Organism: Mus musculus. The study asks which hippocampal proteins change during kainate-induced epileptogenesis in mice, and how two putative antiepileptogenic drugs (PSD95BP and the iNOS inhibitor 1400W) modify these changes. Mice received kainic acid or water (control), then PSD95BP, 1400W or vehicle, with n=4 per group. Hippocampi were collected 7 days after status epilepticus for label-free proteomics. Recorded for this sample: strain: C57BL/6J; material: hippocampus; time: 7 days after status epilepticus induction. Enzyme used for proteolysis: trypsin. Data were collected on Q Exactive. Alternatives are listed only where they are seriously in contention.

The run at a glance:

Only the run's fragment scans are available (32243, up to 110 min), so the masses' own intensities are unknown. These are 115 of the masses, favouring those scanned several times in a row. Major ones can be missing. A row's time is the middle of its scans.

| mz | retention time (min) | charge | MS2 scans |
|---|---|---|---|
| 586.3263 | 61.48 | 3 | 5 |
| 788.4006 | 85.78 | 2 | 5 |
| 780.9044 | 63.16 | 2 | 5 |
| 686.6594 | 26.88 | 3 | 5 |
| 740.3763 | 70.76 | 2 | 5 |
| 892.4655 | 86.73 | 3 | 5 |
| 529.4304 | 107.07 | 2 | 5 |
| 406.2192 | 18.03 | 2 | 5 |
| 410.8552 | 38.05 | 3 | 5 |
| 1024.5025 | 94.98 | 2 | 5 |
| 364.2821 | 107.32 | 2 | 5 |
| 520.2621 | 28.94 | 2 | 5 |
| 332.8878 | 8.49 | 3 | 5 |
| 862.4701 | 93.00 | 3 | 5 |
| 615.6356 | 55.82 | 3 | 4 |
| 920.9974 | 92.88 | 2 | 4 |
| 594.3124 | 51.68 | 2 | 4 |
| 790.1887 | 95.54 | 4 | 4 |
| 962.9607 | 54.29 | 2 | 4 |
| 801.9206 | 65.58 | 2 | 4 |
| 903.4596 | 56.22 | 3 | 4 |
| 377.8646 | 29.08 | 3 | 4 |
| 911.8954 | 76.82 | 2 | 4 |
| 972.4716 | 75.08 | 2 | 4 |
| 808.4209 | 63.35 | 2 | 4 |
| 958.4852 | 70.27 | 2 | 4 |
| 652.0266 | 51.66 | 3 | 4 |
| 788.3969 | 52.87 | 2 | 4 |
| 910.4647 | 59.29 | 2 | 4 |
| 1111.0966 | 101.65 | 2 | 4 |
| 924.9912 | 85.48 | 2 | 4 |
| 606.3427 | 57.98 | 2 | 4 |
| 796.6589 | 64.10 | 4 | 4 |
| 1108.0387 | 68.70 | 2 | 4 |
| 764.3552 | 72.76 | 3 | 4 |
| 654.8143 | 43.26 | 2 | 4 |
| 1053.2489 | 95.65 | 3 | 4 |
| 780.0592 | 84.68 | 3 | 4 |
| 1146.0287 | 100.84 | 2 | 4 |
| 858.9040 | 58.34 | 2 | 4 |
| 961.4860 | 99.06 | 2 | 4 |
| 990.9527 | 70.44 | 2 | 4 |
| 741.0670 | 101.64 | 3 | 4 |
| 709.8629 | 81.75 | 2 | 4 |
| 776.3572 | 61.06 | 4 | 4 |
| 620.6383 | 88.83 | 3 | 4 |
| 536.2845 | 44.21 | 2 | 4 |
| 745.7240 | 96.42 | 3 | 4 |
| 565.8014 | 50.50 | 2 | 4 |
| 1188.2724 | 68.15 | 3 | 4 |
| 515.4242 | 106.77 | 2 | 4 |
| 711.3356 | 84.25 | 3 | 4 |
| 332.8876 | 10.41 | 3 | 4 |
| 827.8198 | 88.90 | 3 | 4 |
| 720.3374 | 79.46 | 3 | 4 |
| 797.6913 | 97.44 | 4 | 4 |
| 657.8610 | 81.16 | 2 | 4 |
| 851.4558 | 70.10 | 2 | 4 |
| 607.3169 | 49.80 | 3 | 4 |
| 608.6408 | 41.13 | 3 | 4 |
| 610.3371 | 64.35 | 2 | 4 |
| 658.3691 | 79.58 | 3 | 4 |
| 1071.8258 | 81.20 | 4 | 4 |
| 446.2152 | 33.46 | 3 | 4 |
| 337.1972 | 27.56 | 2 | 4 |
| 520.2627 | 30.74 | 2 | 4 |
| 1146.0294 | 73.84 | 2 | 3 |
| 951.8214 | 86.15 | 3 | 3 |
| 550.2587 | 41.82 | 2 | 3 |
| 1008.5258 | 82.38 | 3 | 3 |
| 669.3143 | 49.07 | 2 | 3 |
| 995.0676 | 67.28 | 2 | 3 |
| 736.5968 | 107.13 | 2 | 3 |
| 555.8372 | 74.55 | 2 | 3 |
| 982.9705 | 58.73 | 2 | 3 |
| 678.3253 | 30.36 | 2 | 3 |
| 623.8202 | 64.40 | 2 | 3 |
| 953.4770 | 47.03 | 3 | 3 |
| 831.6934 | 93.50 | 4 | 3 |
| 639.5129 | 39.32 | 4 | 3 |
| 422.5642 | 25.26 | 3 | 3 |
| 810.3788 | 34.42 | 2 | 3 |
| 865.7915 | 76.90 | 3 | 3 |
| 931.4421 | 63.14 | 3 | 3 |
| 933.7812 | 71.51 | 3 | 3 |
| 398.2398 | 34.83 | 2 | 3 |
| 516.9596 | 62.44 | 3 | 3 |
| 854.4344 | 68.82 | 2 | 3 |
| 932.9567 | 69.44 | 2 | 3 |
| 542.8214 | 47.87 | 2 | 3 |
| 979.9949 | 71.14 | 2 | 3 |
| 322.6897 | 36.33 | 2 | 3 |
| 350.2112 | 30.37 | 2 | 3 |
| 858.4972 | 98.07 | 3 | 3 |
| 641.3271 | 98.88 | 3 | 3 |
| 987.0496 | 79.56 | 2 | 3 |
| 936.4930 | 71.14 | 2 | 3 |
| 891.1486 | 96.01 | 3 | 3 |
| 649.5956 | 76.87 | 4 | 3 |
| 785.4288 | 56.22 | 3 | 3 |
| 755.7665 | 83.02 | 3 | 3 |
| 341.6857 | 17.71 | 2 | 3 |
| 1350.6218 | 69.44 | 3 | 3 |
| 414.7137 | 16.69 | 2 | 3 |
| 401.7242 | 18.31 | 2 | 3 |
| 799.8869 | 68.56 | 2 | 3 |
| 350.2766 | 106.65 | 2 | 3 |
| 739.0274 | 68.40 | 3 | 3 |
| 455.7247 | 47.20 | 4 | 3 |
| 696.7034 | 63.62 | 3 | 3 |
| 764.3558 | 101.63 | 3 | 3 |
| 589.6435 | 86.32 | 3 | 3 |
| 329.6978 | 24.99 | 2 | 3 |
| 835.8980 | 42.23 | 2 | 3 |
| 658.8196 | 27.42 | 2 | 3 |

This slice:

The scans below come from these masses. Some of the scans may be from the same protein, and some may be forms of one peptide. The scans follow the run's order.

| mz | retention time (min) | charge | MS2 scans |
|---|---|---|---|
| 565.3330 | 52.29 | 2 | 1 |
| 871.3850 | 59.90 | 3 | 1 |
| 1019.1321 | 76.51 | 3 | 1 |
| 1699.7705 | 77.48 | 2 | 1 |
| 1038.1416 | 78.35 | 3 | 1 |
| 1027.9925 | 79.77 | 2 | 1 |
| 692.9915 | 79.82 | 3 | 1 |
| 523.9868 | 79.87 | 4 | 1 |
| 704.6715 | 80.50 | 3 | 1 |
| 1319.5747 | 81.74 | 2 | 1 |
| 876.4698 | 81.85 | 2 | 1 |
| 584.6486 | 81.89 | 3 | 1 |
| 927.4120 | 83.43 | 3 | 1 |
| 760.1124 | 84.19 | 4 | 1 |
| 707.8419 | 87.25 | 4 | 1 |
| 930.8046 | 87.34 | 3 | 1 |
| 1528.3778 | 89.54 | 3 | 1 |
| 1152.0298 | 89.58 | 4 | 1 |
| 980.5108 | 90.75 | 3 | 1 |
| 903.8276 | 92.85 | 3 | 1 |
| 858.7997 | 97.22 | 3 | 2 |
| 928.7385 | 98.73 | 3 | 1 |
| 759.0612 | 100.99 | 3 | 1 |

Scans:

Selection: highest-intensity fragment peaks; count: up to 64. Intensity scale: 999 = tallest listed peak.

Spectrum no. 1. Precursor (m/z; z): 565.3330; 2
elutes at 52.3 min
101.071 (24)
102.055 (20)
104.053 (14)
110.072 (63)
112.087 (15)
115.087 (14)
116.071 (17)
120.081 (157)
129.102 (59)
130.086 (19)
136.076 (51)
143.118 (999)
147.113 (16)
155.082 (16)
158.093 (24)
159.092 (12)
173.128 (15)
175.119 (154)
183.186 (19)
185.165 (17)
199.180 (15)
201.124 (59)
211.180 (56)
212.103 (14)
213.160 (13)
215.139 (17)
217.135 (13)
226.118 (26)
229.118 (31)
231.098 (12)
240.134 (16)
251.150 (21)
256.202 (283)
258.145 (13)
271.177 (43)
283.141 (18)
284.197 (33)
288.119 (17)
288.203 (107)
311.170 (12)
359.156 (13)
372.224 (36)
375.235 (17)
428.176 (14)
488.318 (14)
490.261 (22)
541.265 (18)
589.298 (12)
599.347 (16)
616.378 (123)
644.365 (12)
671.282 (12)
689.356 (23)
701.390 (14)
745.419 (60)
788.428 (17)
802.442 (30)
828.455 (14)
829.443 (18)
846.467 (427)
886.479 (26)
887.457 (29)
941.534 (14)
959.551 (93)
Annotation:
175.119  y1
288.203  y2
488.318  y4
616.378  y6
745.419  y7
846.467  y8
959.551  y9
284.197  b2
158.093  y1-NH3
271.177  y2-NH3
599.347  y6-NH3
828.455  y8-H2O
829.443  y8-NH3
941.534  y9-H2O
143.118  a1
256.202  a2
173.128  internal SI-CO
201.124  internal SI
215.139  internal IT
231.098  internal TE
288.119  internal TEG
359.156  internal TEGA
102.055  immonium E
112.087  immonium R-NH3
Peptide call: [+57.0215]-IITEGASILR, probability 85%
From: Protein phosphatase 3 catalytic subunit alpha (Ppp3ca, P63328)

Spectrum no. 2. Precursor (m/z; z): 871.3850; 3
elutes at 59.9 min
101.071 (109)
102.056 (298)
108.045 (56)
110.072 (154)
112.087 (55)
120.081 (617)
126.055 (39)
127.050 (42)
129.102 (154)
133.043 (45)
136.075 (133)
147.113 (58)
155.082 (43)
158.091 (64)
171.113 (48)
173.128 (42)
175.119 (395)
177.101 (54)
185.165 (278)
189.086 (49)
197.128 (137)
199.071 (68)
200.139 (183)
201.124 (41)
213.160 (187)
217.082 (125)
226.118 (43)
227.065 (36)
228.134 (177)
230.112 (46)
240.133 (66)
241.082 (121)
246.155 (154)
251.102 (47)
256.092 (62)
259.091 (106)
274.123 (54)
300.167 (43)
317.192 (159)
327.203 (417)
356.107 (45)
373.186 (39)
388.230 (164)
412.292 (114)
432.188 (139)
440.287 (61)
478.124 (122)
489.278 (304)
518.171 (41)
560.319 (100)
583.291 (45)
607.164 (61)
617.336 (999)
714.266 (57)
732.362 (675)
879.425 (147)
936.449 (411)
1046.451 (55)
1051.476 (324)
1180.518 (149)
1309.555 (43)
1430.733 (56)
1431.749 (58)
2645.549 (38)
Annotation:
175.119  y1
246.155  y2
317.192  y3
388.230  y4
489.278  y5
560.319  y6
617.336  y7
732.362  y8
879.425  y9
936.449  y10
1051.476  y11
1180.518  y12
1309.555  y13
213.160  b2
327.203  b3
440.287  b4
1046.451  b9
158.091  y1-NH3
300.167  y3-NH3
583.291  b5-NH3
185.165  a2
412.292  a4
171.113  internal LG
189.086  internal SE-CO
199.071  internal SE-H2O
200.139  internal LN-CO
217.082  internal SE
228.134  internal LN
230.112  internal GAT
241.082  internal EE-H2O
259.091  internal EE
274.123  internal IC[+57.0215]
478.124  internal C[+57.0215]SDD
102.056  immonium E
112.087  immonium R-NH3
120.081  immonium F
133.043  immonium C(cam)
Peptide call: VLNIC[+57.0215]SDDELGSEEDGFDGATAAAR, probability 99%
From: Protein phosphatase 3 catalytic subunit alpha (Ppp3ca, P63328)

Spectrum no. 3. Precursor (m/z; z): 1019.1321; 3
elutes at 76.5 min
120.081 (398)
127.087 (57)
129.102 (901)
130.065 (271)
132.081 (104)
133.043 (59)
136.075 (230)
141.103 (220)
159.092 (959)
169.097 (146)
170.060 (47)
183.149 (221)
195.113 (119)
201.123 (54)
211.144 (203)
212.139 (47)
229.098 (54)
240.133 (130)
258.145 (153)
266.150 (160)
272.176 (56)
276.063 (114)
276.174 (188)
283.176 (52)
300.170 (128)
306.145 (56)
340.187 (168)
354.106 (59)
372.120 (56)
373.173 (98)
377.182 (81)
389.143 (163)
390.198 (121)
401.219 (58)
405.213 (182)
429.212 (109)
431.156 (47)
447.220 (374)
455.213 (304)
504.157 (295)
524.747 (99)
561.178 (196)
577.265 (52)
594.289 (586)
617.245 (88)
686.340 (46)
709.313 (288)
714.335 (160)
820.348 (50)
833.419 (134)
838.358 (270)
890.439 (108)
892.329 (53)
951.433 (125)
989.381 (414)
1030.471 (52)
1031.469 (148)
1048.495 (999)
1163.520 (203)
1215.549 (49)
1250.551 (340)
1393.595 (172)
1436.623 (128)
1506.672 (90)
Annotation:
390.198  y3
447.220  y4
594.289  y5
709.313  y6
838.358  y7
951.433  y8
1048.495  y9
524.747  y9²⁺
1163.520  y10
1250.551  y11
1436.623  y12
276.174  b2
405.213  b3
833.419  b7
890.439  b8
1393.595  b12
1506.672  b13
129.102  y1-H2O
258.145  y2-H2O
373.173  y3-NH3
429.212  y4-H2O
577.265  y5-NH3
820.348  y7-H2O
1030.471  y9-H2O
1031.469  y9-NH3
141.103  internal PA-CO
169.097  internal PA
183.149  internal PL-CO
195.113  internal PP
211.144  internal PL
229.098  internal PM
266.150  internal PPA
272.176  internal LW-CO
276.063  internal C[+57.0215]D
300.170  internal LW
340.187  internal PLE
389.143  internal WSD
455.213  internal DPLE
504.157  internal PMC[+57.0215]D
617.245  internal PMC[+57.0215]DI
120.081  immonium F
133.043  immonium C(cam)
136.075  immonium Y
159.092  immonium W
Peptide call: FKEPPAYGPMC[+57.0215]DILWSDPLEDFGNEK, probability 99%
From: Protein phosphatase 3 catalytic subunit alpha (Ppp3ca, P63328)

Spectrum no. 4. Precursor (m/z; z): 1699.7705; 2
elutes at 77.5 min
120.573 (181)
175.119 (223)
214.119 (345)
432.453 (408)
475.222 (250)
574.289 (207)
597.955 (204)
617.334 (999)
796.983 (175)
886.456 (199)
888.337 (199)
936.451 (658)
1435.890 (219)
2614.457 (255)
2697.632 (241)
Relative to scan 2, the neutral mass is about 786.39 Da heavier. Shared peaks include that scan's y1, y7 and y10.
Annotation:
175.119  y1
617.334  y7
936.451  y10
574.289  b5
214.119  internal VN
475.222  internal TEML
Peptide call: VTEMLVNVLNIC[+57.0215]SDDELGSEEDGFDGATAAAR, probability 60%
From: Protein phosphatase 3 catalytic subunit alpha (Ppp3ca, P63328), if the peptide is right

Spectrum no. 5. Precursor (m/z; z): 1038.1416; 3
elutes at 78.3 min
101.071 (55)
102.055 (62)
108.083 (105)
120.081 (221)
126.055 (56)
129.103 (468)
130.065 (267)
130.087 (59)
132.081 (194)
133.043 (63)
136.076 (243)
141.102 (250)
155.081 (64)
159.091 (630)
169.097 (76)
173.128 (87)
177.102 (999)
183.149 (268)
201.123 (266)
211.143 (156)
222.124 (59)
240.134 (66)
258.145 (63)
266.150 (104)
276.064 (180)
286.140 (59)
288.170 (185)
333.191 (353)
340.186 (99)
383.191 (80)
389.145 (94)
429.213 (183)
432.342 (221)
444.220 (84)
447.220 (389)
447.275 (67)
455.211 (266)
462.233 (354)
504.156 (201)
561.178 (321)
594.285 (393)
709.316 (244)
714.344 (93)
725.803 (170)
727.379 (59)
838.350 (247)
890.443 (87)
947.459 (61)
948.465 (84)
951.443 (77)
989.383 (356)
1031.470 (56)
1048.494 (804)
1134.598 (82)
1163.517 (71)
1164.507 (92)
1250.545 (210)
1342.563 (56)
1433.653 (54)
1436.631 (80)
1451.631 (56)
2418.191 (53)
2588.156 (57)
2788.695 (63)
Relative to scan 3, this peptide measures about 57.03 Da heavier. Recurring here: that scan's y5, y6, y7, y8, y9, y10, y11 and y12. Moved by the same mass: scan 3's b3 to 462.233, b7 to 890.443, b8 to 947.459.
Annotation:
447.220  y4
594.285  y5
709.316  y6
838.350  y7
951.443  y8
1048.494  y9
1163.517  y10
1250.545  y11
1436.631  y12
333.191  b2
462.233  b3
727.379  b6
890.443  b7
947.459  b8
725.803  b12²⁺
129.103  y1-H2O
130.087  y1-NH3
258.145  y2-H2O
429.213  y4-H2O
1031.470  y9-NH3
444.220  b3-H2O
177.102  a1
141.102  internal PA-CO
155.081  internal GP
169.097  internal PA
183.149  internal PL-CO
211.143  internal PL
266.150  internal PPA
276.064  internal C[+57.0215]D
340.186  internal PLE
389.145  internal C[+57.0215]DI
455.211  internal DPLE
504.156  internal PMC[+57.0215]D
102.055  immonium E
120.081  immonium F
133.043  immonium C(cam)
136.076  immonium Y
159.091  immonium W
Peptide call: [+57.0215]-FKEPPAYGPMC[+57.0215]DILWSDPLEDFGNEK, probability 75%
From: Protein phosphatase 3 catalytic subunit alpha (Ppp3ca, P63328), if the peptide is right

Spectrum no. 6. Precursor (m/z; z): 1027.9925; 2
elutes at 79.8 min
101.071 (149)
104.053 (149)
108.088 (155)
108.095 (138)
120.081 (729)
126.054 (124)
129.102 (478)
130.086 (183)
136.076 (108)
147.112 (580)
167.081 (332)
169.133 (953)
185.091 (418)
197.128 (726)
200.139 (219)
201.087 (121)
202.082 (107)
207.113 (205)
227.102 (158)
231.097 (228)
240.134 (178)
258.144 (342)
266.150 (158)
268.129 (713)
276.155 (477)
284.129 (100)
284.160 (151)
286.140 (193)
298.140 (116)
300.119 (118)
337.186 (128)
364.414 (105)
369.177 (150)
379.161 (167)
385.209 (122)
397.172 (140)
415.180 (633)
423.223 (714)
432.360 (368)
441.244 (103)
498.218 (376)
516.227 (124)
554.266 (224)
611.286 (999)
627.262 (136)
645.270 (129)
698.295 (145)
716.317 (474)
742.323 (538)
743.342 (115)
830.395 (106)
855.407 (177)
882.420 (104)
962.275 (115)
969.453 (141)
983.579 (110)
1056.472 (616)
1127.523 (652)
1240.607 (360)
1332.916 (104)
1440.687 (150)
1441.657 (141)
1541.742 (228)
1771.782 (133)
Annotation:
147.112  y1
276.155  y2
423.223  y3
554.266  y4
611.286  y5
742.323  y6
855.407  y7
969.453  y8
1127.523  y10
1240.607  y11
1440.687  y13
1541.742  y14
197.128  b2
284.160  b3
385.209  b4
129.102  y1-H2O
130.086  y1-NH3
258.144  y2-H2O
266.150  b3-H2O
169.133  a2
167.081  internal PS-H2O
185.091  internal PS
201.087  internal EA
202.082  internal SN
231.097  internal TE
268.129  internal PST-H2O
286.140  internal PST
415.180  internal PSTE
516.227  internal PSTET
645.270  internal PSTETE
104.053  immonium M
120.081  immonium F
Peptide call: VPSTETEALASNLMGMFEK, probability 99%
From: Rab GDP dissociation inhibitor alpha (Gdi1, P50396)

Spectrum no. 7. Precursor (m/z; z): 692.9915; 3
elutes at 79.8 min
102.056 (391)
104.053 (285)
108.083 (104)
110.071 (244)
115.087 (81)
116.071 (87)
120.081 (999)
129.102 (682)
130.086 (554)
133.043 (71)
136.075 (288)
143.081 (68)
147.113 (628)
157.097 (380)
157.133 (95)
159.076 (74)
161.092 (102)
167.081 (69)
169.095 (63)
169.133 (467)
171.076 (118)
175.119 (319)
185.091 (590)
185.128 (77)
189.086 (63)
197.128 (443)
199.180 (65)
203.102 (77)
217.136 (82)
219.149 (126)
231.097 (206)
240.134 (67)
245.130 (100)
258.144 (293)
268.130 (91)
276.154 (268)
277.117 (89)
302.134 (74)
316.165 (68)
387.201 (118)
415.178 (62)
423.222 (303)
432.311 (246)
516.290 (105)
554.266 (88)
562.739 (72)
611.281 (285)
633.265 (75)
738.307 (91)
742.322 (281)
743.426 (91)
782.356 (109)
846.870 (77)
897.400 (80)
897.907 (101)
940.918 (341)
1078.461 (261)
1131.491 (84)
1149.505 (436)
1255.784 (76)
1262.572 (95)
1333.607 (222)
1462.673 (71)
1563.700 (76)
Annotation: none made
Peptide call: unassigned

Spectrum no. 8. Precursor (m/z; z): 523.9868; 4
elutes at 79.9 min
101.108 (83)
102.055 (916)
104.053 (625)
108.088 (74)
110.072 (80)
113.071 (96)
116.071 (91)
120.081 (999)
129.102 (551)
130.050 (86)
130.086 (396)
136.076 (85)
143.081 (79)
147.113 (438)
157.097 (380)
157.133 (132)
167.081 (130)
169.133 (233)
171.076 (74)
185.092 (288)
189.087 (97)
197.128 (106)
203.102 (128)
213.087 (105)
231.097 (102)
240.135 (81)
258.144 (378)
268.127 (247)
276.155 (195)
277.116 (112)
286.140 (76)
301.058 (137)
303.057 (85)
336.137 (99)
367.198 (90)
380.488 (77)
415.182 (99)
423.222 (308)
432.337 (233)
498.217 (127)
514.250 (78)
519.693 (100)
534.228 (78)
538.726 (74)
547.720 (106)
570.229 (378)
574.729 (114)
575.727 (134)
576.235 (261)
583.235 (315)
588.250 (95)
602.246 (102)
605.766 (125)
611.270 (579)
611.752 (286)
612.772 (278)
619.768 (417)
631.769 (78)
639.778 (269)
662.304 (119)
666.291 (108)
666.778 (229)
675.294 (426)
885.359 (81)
Annotation: none made
Peptide call: not identified

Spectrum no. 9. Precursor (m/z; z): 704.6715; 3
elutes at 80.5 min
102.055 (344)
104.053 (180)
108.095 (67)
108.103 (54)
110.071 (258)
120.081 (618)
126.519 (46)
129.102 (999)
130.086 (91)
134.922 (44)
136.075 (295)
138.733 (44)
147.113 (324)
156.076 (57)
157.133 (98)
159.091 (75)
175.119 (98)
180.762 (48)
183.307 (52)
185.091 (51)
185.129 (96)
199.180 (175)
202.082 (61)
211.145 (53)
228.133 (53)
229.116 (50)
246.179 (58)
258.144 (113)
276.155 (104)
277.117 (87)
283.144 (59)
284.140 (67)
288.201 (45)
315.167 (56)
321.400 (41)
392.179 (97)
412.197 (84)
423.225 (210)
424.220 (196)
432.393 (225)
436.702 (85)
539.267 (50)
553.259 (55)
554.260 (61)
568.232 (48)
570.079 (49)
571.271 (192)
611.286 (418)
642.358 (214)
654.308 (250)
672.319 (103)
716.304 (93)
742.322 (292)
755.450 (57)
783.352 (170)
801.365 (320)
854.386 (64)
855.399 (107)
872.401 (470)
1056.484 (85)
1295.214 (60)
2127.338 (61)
Relative to scan 6, the neutral mass is about 57.02 Da heavier. Recurring here: scan 6's y1, y2, y3, y4, y5, y6 and y7.
Annotation:
147.113  y1
276.155  y2
423.225  y3
554.260  y4
611.286  y5
742.322  y6
855.399  y7
1056.484  y9
571.271  b5
672.319  b6
801.365  b7
872.401  b8
130.086  y1-NH3
258.144  y2-H2O
424.220  b4-H2O
553.259  b5-H2O
654.308  b6-H2O
783.352  b7-H2O
854.386  b8-H2O
129.102  a1
157.133  internal AL-CO
185.091  internal PS
185.129  internal AL
202.082  internal SN
228.133  internal NL
277.117  internal FE
315.167  internal SNL
102.055  immonium E
104.053  immonium M
120.081  immonium F
Peptide call: [+57.0215]-VPSTETEALASNLMGMFEK, probability 70%
From: Rab GDP dissociation inhibitor alpha (Gdi1, P50396), if the peptide is right

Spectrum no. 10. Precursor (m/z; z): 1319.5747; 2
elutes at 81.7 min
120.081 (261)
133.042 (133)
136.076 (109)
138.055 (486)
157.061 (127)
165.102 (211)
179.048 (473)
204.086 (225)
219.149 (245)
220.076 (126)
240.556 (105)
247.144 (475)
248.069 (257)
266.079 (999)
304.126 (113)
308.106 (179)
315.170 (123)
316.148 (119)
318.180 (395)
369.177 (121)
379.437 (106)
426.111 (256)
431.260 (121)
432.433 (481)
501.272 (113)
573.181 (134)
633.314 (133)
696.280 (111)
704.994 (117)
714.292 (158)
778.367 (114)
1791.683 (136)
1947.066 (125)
Annotation:
179.048  y1
266.079  y2
426.111  y3
573.181  y4
247.144  b2
318.180  b3
431.260  b4
633.314  b6
248.069  y2-H2O
219.149  a2
308.106  internal FC[+57.0215]
316.148  internal ISD
120.081  immonium F
133.042  immonium C(cam)
136.076  immonium Y
Peptide call: FVAISDLYEPIDDGSESQVFC[+57.0215]SC[+57.0215], probability 90%
From: Rab GDP dissociation inhibitor alpha (Gdi1, P50396)

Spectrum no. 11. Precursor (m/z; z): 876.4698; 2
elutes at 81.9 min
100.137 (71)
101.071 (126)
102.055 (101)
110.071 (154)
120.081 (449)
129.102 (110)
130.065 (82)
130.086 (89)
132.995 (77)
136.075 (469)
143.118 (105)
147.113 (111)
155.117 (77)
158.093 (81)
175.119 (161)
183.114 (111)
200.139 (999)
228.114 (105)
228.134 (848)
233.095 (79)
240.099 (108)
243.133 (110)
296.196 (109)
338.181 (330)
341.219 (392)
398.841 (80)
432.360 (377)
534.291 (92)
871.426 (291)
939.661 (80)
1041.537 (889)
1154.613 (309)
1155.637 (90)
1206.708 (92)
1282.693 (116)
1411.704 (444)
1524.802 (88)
Annotation:
175.119  y1
338.181  y2
871.426  y6
1041.537  y8
1154.613  y9
1282.693  y10
1411.704  y11
1524.802  y12
228.134  b2
341.219  b3
158.093  y1-NH3
200.139  a2
243.133  internal IE
101.071  immonium Q
102.055  immonium E
136.075  immonium Y
Peptide call: NLIEQIGLLYQEYR, probability 99%
From: Isoform 2 of Ephexin-1 (Ngef, Q8CHT1-2) (or a close relative)

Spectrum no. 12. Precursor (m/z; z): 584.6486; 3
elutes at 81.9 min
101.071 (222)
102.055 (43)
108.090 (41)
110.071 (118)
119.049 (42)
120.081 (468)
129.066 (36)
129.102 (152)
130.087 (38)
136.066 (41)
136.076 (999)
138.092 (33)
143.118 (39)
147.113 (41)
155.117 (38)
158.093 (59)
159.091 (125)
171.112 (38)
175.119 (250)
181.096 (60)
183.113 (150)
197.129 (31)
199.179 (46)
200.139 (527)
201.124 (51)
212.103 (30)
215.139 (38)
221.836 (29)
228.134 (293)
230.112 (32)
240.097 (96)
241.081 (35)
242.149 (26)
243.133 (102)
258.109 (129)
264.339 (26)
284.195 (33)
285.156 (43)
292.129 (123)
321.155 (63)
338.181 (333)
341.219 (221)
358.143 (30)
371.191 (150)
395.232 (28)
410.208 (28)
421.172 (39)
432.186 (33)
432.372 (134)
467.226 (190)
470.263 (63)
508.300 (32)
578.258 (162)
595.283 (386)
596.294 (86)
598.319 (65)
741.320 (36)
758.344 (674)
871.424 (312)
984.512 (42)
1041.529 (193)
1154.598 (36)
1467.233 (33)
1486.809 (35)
The same neutral mass as scan 11, at another charge and at about the same time. Shared peaks include scan 11's b2, b3, y1, y2, y6 and y8.
Annotation:
175.119  y1
338.181  y2
467.226  y3
595.283  y4
758.344  y5
871.424  y6
984.512  y7
1041.529  y8
228.134  b2
341.219  b3
470.263  b4
598.319  b5
158.093  y1-NH3
321.155  y2-NH3
578.258  y4-NH3
741.320  y5-NH3
200.139  a2
143.118  internal IG-CO
171.112  internal IG
215.139  internal IE-CO
230.112  internal EQ-CO
240.097  internal EQ-H2O
242.149  internal QI
243.133  internal IE
258.109  internal EQ
284.195  internal IGL
292.129  internal YQ
371.191  internal IEQ
421.172  internal YQE
101.071  immonium Q
102.055  immonium E
136.076  immonium Y
Peptide call: NLIEQIGLLYQEYR, probability 99%
From: Isoform 2 of Ephexin-1 (Ngef, Q8CHT1-2) (or a close relative)

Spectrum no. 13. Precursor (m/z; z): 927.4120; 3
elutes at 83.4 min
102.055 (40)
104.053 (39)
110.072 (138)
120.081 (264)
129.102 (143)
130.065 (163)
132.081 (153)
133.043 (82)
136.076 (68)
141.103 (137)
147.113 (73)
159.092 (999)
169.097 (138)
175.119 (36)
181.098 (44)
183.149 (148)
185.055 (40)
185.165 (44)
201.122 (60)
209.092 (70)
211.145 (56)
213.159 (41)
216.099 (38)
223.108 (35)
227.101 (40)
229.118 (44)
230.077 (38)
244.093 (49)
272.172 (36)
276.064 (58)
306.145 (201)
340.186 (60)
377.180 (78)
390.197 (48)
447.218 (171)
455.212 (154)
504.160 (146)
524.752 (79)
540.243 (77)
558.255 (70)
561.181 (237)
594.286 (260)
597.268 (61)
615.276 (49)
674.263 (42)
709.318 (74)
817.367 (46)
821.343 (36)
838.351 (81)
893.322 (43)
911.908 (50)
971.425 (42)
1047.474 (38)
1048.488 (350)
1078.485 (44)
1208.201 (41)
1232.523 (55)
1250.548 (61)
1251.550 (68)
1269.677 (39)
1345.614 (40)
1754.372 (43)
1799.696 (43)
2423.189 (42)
Compared with scan 3, this peptide measures about 275.16 Da lighter. Recurring here: that scan's y3, y4, y5, y6, y7, y9, y9²⁺ and y11. Shifted by that mass: that scan's b7 to 558.255 (b5 here), b8 to 615.276 (b6 here).
Annotation:
147.113  y1
390.197  y3
447.218  y4
594.286  y5
709.318  y6
838.351  y7
1048.488  y9
524.752  y9²⁺
1250.548  y11
227.101  b2
558.255  b5
615.276  b6
129.102  y1-H2O
1232.523  y11-H2O
209.092  b2-H2O
306.145  b3-H2O
377.180  b4-H2O
540.243  b5-H2O
597.268  b6-H2O
102.055  a1
141.103  internal PA-CO
169.097  internal PA
183.149  internal PL-CO
201.122  internal DI-CO
211.145  internal PL
216.099  internal NE-CO
229.118  internal DI
244.093  internal NE
276.064  internal C[+57.0215]D
340.186  internal PLE
455.212  internal DPLE
504.160  internal PMC[+57.0215]D
104.053  immonium M
120.081  immonium F
133.043  immonium C(cam)
136.076  immonium Y
159.092  immonium W
1251.550  y11 isotope
Peptide call: EPPAYGPMC[+57.0215]DILWSDPLEDFGNEK, probability 90%
From: Protein phosphatase 3 catalytic subunit alpha (Ppp3ca, P63328)

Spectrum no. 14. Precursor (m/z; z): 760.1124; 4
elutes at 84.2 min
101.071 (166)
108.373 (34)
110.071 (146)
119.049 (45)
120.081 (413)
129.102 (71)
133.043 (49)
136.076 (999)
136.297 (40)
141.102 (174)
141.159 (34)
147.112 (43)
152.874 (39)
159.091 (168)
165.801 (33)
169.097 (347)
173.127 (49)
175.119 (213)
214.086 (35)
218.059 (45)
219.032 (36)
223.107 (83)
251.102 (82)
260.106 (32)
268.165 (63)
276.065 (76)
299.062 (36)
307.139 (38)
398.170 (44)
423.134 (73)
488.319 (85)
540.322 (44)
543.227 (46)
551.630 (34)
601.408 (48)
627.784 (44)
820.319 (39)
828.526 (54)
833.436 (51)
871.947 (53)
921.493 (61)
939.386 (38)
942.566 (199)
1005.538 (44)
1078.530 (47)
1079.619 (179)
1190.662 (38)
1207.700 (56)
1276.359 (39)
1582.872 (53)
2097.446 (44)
Annotation:
175.119  y1
488.319  y4
601.408  y5
828.526  y7
942.566  y8
1079.619  y9
540.322  y9²⁺
1207.700  y10
1582.872  y13
871.947  y14²⁺
921.493  y15²⁺
1005.538  y17²⁺
218.059  b2
1190.662  y10-NH3
1078.530  y18-NH3²⁺
141.102  internal PA-CO
169.097  internal PA
223.107  internal SY-CO
251.102  internal SY
260.106  internal VC[+57.0215]
268.165  internal PAV
276.065  internal C[+57.0215]D
398.170  internal SYF
423.134  internal C[+57.0215]DF
543.227  internal PAVC[+57.0215]D
101.071  immonium Q
110.071  immonium H
120.081  immonium F
133.043  immonium C(cam)
136.076  immonium Y
Peptide call: GC[+57.0215]SYFYSYPAVC[+57.0215]DFLQHNNLLSILR, probability 99%
From: Protein phosphatase 3 catalytic subunit alpha (Ppp3ca, P63328)

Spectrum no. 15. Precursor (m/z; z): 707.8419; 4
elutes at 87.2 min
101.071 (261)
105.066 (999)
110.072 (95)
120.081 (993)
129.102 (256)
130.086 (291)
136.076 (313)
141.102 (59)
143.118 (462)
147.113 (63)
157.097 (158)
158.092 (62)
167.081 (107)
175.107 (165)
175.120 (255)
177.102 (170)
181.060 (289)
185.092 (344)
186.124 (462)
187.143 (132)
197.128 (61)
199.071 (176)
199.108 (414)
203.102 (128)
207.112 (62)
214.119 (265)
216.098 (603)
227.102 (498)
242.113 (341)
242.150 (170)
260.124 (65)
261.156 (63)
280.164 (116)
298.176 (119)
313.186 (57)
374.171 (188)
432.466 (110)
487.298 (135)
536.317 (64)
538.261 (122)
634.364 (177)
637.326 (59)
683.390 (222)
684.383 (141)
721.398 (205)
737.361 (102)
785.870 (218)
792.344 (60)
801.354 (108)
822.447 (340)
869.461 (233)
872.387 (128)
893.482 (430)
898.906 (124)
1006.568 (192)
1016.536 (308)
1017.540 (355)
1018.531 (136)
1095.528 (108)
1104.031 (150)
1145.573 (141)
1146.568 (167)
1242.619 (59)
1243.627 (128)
Annotation:
147.113  y1
261.156  y2
538.261  y4
637.326  y5
898.906  y15²⁺
1104.031  y19²⁺
216.098  b2
129.102  y1-H2O
130.086  y1-NH3
1095.528  y19-NH3²⁺
199.071  b2-NH3
242.113  internal TTG-H2O
260.124  internal TTG
280.164  internal PSL-H2O
298.176  internal PSL
101.071  immonium Q
120.081  immonium F
136.076  immonium Y
Peptide call: SQTTGFPSLITIFSAPNYLDVYNNK plus a calcium ion in place of two protons (+37.947 Da), site not determined, probability 40%
From: Protein phosphatase 3 catalytic subunit alpha (Ppp3ca, P63328) (or a close relative), if the peptide is right

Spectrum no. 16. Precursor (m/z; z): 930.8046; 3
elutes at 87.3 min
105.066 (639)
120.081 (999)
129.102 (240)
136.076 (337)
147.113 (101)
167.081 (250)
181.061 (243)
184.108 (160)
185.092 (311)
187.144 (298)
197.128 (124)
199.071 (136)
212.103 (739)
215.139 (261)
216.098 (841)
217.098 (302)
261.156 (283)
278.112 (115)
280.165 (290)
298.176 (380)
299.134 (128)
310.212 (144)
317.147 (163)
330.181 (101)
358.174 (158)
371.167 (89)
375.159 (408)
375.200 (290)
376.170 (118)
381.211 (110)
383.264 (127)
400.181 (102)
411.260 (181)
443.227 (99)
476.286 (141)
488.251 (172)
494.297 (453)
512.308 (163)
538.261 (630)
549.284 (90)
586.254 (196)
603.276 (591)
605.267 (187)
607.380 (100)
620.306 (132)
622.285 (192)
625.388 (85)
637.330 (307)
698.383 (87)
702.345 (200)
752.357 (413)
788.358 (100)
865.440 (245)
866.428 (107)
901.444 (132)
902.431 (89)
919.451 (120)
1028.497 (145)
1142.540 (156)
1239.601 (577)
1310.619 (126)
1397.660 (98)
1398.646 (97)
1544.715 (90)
Annotation:
147.113  y1
261.156  y2
375.200  y3
538.261  y4
637.330  y5
752.357  y6
865.440  y7
1028.497  y8
1142.540  y9
1239.601  y10
620.306  y10²⁺
1310.619  y11
1397.660  y12
1544.715  y13
216.098  b2
317.147  b3
622.285  b6
919.451  b9
129.102  y1-H2O
358.174  y3-NH3
199.071  b2-NH3
299.134  b3-H2O
400.181  b4-H2O
605.267  b6-NH3
788.358  b8-H2O
901.444  b9-H2O
902.431  b9-NH3
167.081  internal PS-H2O
184.108  internal PN-CO
185.092  internal PS
187.144  internal IT-CO
197.128  internal IT-H2O
212.103  internal PN
215.139  internal IT
278.112  internal NY
280.165  internal PSL-H2O
298.176  internal PSL
411.260  internal PSLI
488.251  internal PNYL
512.308  internal PSLIT
603.276  internal PNYLD
625.388  internal PSLITI
702.345  internal PNYLDV
120.081  immonium F
136.076  immonium Y
Peptide call: SQTTGFPSLITIFSAPNYLDVYNNK, probability 99%
From: Protein phosphatase 3 catalytic subunit alpha (Ppp3ca, P63328) (or a close relative)

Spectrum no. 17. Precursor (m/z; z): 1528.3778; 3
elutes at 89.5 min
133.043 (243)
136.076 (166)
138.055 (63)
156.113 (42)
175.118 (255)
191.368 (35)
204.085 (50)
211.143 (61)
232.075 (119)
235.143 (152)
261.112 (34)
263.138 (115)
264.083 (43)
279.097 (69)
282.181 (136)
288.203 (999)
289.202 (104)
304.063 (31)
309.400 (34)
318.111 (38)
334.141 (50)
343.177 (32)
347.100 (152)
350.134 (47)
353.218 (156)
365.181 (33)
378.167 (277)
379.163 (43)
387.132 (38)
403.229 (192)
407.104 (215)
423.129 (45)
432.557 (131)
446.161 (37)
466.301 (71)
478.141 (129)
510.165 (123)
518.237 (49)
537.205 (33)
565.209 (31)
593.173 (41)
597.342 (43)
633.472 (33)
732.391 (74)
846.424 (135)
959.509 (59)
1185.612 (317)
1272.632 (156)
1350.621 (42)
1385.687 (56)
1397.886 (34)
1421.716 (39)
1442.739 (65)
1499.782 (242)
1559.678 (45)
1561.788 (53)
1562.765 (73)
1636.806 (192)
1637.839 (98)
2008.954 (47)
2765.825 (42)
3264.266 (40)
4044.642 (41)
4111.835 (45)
Annotation:
175.118  y1
288.203  y2
403.229  y3
732.391  y6
846.424  y7
959.509  y8
1185.612  y10
1272.632  y11
1442.739  y13
1499.782  y14
1636.806  y15
1385.687  y24²⁺
1561.788  y28²⁺
263.138  b2
378.167  b3
235.143  a2
211.143  internal LP
232.075  internal AC[+57.0215]
279.097  internal YD
282.181  internal PLA
318.111  internal MDA
334.141  internal DAF
347.100  internal DAC[+57.0215]
350.134  internal YDA
353.218  internal PLAA
407.104  internal C[+57.0215]MD
423.129  internal FDC[+57.0215]
466.301  internal PLAAL
478.141  internal DAC[+57.0215]M
510.165  internal YDAC[+57.0215]
518.237  internal NQQF
597.342  internal PLAALM
133.043  immonium C(cam)
136.076  immonium Y
Peptide call: VYDAC[+57.0215]MDAFDC[+57.0215]LPLAALMNQQFLC[+57.0215]VHGGLSPEINTLDDIR, probability 90%
From: Protein phosphatase 3 catalytic subunit alpha (Ppp3ca, P63328)

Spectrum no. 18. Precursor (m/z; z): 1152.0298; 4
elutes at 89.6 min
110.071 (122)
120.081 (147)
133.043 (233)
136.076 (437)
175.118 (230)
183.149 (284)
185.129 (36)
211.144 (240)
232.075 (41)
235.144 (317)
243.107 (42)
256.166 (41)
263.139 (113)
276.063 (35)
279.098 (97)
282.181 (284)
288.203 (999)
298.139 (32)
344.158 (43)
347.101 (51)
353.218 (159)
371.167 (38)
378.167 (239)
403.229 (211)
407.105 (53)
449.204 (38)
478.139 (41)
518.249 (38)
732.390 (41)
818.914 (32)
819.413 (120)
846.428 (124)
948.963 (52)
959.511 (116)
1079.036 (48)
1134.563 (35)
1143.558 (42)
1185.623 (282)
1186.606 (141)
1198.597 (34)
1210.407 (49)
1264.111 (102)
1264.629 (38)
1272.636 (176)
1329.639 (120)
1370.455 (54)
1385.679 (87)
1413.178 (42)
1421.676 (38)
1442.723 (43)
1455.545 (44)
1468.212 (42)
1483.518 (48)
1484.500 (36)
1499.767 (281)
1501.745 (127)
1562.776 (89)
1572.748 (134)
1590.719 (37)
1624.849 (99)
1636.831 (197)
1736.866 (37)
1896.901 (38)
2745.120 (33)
Annotation:
175.118  y1
288.203  y2
403.229  y3
518.249  y4
732.390  y6
846.428  y7
959.511  y8
1185.623  y10
1272.636  y11
1442.723  y13
1499.767  y14
1636.831  y15
818.914  y15²⁺
1385.679  y24²⁺
263.139  b2
378.167  b3
449.204  b4
1210.407  b10
1370.455  b11
1483.518  b12
235.144  a2
183.149  internal LP-CO
185.129  internal LA
211.144  internal LP
232.075  internal AC[+57.0215]
243.107  internal NQ
256.166  internal LAA
276.063  internal DC[+57.0215]
279.098  internal YD
282.181  internal PLA
347.101  internal DAC[+57.0215]
353.218  internal PLAA
371.167  internal NQQ
478.139  internal DAC[+57.0215]M
110.071  immonium H
120.081  immonium F
133.043  immonium C(cam)
136.076  immonium Y
Peptide call: VYDAC[+57.0215]MDAFDC[+57.0215]LPLAALMNQQFLC[+57.0215]VHGGLSPEINTLDDIR and a sodium ion in place of a proton (+21.982 Da), position not fixed by the fragments, probability 40%
From: Protein phosphatase 3 catalytic subunit alpha (Ppp3ca, P63328), if the peptide is right

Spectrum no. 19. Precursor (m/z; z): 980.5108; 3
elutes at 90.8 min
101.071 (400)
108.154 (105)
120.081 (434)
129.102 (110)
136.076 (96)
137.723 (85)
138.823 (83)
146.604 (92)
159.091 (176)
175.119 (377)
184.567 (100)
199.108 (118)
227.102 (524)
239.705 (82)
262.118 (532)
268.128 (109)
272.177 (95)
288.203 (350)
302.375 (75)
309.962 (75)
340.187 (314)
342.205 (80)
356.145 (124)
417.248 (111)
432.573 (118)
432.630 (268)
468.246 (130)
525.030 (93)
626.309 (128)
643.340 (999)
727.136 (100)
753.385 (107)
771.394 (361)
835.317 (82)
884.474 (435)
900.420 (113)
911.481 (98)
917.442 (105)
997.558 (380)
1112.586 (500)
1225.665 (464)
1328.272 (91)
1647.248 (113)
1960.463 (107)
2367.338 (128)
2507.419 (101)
Annotation:
175.119  y1
288.203  y2
417.248  y3
643.340  y5
771.394  y6
884.474  y7
997.558  y8
1112.586  y9
1225.665  y10
262.118  b2
917.442  b7
626.309  y5-NH3
753.385  y6-H2O
900.420  b7-NH3
199.108  internal PE-CO
227.102  internal PE
340.187  internal LPE
356.145  internal PEE
101.071  immonium Q
120.081  immonium F
159.091  immonium W
Peptide call: FNLWQDLPEIQSSGVLDILQPEEIR, probability 90%
From: Isoform 2 of Ephexin-1 (Ngef, Q8CHT1-2) (or a close relative)

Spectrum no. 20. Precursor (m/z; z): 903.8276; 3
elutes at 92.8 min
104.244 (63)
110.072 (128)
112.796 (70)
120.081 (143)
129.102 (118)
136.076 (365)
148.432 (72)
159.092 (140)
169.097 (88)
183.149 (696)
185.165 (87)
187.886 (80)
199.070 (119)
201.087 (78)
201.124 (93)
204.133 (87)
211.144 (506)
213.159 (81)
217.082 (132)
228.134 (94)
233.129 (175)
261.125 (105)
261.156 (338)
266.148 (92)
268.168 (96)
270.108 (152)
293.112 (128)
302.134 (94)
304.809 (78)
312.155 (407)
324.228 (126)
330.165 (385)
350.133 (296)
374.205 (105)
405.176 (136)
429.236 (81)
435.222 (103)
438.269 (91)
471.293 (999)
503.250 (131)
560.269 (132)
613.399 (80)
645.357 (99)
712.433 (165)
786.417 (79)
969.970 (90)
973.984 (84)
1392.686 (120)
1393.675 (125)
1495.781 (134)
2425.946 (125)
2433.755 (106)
Annotation:
204.133  y2
261.156  y3
471.293  y5
712.433  y8
217.082  b2
330.165  b3
429.236  b4
129.102  y1-H2O
199.070  b2-H2O
312.155  b3-H2O
228.134  internal LGG
324.228  internal LPI
350.133  internal YEG
374.205  internal PIY
438.269  internal PILN
503.250  internal PIYE
560.269  internal PIYEG
136.076  immonium Y
159.092  immonium W
Peptide call: ESLVLPIYEGIPILNC[+57.0215]WGALPLGGK, probability 90%
From: Actin-related protein 10 (Actr10, Q9QZB7)

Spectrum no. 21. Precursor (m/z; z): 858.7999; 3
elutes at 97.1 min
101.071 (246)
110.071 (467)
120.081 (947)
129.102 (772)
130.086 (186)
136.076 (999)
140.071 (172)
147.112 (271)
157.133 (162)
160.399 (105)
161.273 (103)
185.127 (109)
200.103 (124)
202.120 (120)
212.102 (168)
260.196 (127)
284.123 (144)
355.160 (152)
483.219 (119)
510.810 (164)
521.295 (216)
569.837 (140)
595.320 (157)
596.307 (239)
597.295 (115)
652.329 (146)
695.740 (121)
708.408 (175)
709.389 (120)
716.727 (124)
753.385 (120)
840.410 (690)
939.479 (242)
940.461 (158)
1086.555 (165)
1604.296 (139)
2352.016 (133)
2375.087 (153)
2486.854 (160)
Annotation:
147.112  y1
260.196  y2
521.295  y5
652.329  y6
753.385  y7
840.410  y8
939.479  y9
1086.555  y10
129.102  y1-H2O
130.086  y1-NH3
212.102  b2-H2O
284.123  b3-NH3
355.160  b4-NH3
483.219  b5-NH3
595.320  b6-H2O
596.307  b6-NH3
708.408  b7-H2O
709.389  b7-NH3
510.810  b10-H2O²⁺
101.071  a1
202.120  a2
157.133  internal AI-CO
185.127  internal AI
200.103  internal AQ
120.081  immonium F
136.076  immonium Y
Peptide call: QTAAQLILKAISSYFVSTMSSSIK, probability 90%
From: Core histone macro-H2A.1 (Macroh2a1, Q9QZQ8)

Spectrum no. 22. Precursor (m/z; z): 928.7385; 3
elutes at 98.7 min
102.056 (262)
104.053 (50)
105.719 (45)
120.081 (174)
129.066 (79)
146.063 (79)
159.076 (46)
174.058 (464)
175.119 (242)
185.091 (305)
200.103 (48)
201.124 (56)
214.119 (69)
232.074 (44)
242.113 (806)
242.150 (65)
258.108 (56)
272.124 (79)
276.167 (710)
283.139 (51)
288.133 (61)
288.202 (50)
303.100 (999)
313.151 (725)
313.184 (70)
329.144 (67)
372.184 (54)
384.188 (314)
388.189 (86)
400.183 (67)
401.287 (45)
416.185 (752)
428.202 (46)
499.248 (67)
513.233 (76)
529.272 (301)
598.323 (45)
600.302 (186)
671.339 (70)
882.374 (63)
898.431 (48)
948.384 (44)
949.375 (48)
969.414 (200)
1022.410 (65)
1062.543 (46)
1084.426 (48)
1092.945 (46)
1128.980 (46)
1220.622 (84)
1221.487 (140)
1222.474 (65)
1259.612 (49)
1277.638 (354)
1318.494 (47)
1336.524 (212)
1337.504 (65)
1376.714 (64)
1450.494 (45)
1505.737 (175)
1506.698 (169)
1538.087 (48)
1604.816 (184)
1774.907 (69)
Annotation:
175.119  y1
276.167  y2
882.374  y8
969.414  y9
1084.426  y10
1221.487  y11
1336.524  y12
948.384  y18²⁺
1092.945  y21²⁺
174.058  b1
303.100  b2
416.185  b3
529.272  b4
600.302  b5
671.339  b6
1318.494  y12-H2O
146.063  a1
388.189  a3
159.076  internal SA
214.119  internal AAA
232.074  internal AC[+57.0215]
102.056  immonium E
104.053  immonium M
120.081  immonium F
Peptide call: [+42.0106]-MELLAAAFSAAC[+57.0215]AVDHDSSTSESDTR, probability 99%
From: Isoform 2 of Ephexin-1 (Ngef, Q8CHT1-2)

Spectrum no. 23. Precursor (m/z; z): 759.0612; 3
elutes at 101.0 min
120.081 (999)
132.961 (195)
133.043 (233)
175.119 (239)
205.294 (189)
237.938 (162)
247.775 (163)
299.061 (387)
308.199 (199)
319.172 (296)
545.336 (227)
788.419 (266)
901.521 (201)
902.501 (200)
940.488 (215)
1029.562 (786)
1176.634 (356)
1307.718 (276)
Annotation:
175.119  y1
319.172  y3
545.336  y5
788.419  y7
901.521  y8
1029.562  y10
1176.634  y11
120.081  immonium F
133.043  immonium C(cam)
Peptide call: ANC[+57.0215]VAWLGGAVFGALQDILGSR, probability 90%
From: Actin-related protein 10 (Actr10, Q9QZB7)

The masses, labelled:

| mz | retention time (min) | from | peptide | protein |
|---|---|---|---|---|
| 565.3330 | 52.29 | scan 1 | [+57.0215]-IITEGASILR | Ppp3ca |
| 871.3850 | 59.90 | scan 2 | VLNIC[+57.0215]SDDELGSEEDGFDGATAAAR | Ppp3ca |
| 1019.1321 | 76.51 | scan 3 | FKEPPAYGPMC[+57.0215]DILWSDPLEDFGNEK | Ppp3ca |
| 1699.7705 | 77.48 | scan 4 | VTEMLVNVLNIC[+57.0215]SDDELGSEEDGFDGATAAAR (uncertain) | Ppp3ca, if the peptide is right |
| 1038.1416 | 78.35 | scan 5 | [+57.0215]-FKEPPAYGPMC[+57.0215]DILWSDPLEDFGNEK (uncertain) | Ppp3ca, if the peptide is right |
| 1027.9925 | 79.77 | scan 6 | VPSTETEALASNLMGMFEK | Gdi1 |
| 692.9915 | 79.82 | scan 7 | unassigned | - |
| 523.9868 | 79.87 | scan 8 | unassigned | - |
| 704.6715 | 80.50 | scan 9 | [+57.0215]-VPSTETEALASNLMGMFEK (uncertain) | Gdi1, if the peptide is right |
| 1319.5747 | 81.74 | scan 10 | FVAISDLYEPIDDGSESQVFC[+57.0215]SC[+57.0215] | Gdi1 |
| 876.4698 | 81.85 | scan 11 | NLIEQIGLLYQEYR | Ngef (or a close relative) |
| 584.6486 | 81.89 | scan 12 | NLIEQIGLLYQEYR | Ngef (or a close relative) |
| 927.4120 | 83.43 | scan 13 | EPPAYGPMC[+57.0215]DILWSDPLEDFGNEK | Ppp3ca |
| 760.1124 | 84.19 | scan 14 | GC[+57.0215]SYFYSYPAVC[+57.0215]DFLQHNNLLSILR | Ppp3ca |
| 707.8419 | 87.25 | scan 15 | SQTTGFPSLITIFSAPNYLDVYNNK with a calcium ion in place of two protons (+37.947 Da) (unlocalised) (only a guess) | Ppp3ca (or a close relative), if the peptide is right |
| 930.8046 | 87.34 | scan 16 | SQTTGFPSLITIFSAPNYLDVYNNK | Ppp3ca (or a close relative) |
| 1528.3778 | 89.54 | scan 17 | VYDAC[+57.0215]MDAFDC[+57.0215]LPLAALMNQQFLC[+57.0215]VHGGLSPEINTLDDIR | Ppp3ca |
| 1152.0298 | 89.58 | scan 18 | VYDAC[+57.0215]MDAFDC[+57.0215]LPLAALMNQQFLC[+57.0215]VHGGLSPEINTLDDIR + a sodium ion in place of a proton (+21.982 Da) (site open) (only a guess) | Ppp3ca, if the peptide is right |
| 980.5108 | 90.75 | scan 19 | FNLWQDLPEIQSSGVLDILQPEEIR | Ngef (or a close relative) |
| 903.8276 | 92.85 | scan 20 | ESLVLPIYEGIPILNC[+57.0215]WGALPLGGK | Actr10 |
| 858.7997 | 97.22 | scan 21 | QTAAQLILKAISSYFVSTMSSSIK | Macroh2a1 |
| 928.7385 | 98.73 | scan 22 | [+42.0106]-MELLAAAFSAAC[+57.0215]AVDHDSSTSESDTR | Ngef |
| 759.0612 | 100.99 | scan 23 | ANC[+57.0215]VAWLGGAVFGALQDILGSR | Actr10 |

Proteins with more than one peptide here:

- Scans 1, 2, 3, 13, 14, 16 and 17: 7 peptides of Protein phosphatase 3 catalytic subunit alpha (Ppp3ca, P63328). These scans cover residues 64-73, 174-213, 218-243, 255-279, 294-318 and 368-392 of its 521 residues. 1 of the peptides could also come from a close relative. Scans 4, 5, 15 and 18 may belong here too.
- Scans 6 and 10: 2 peptides of Rab GDP dissociation inhibitor alpha (Gdi1, P50396). These scans cover residues 119-137 and 380-402 of its 447 residues. Scan 9 may belong here too.
- Scans 11, 12, 19 and 22: 3 peptides of Isoform 2 of Ephexin-1 (Ngef, Q8CHT1-2). These scans cover residues 1-26, 78-91 and 159-183 of its 620 residues. 2 of the peptides could also come from a close relative.
- Scans 20 and 23: 2 peptides of Actin-related protein 10 (Actr10, Q9QZB7). These scans cover residues 145-169 and 350-371 of its 417 residues.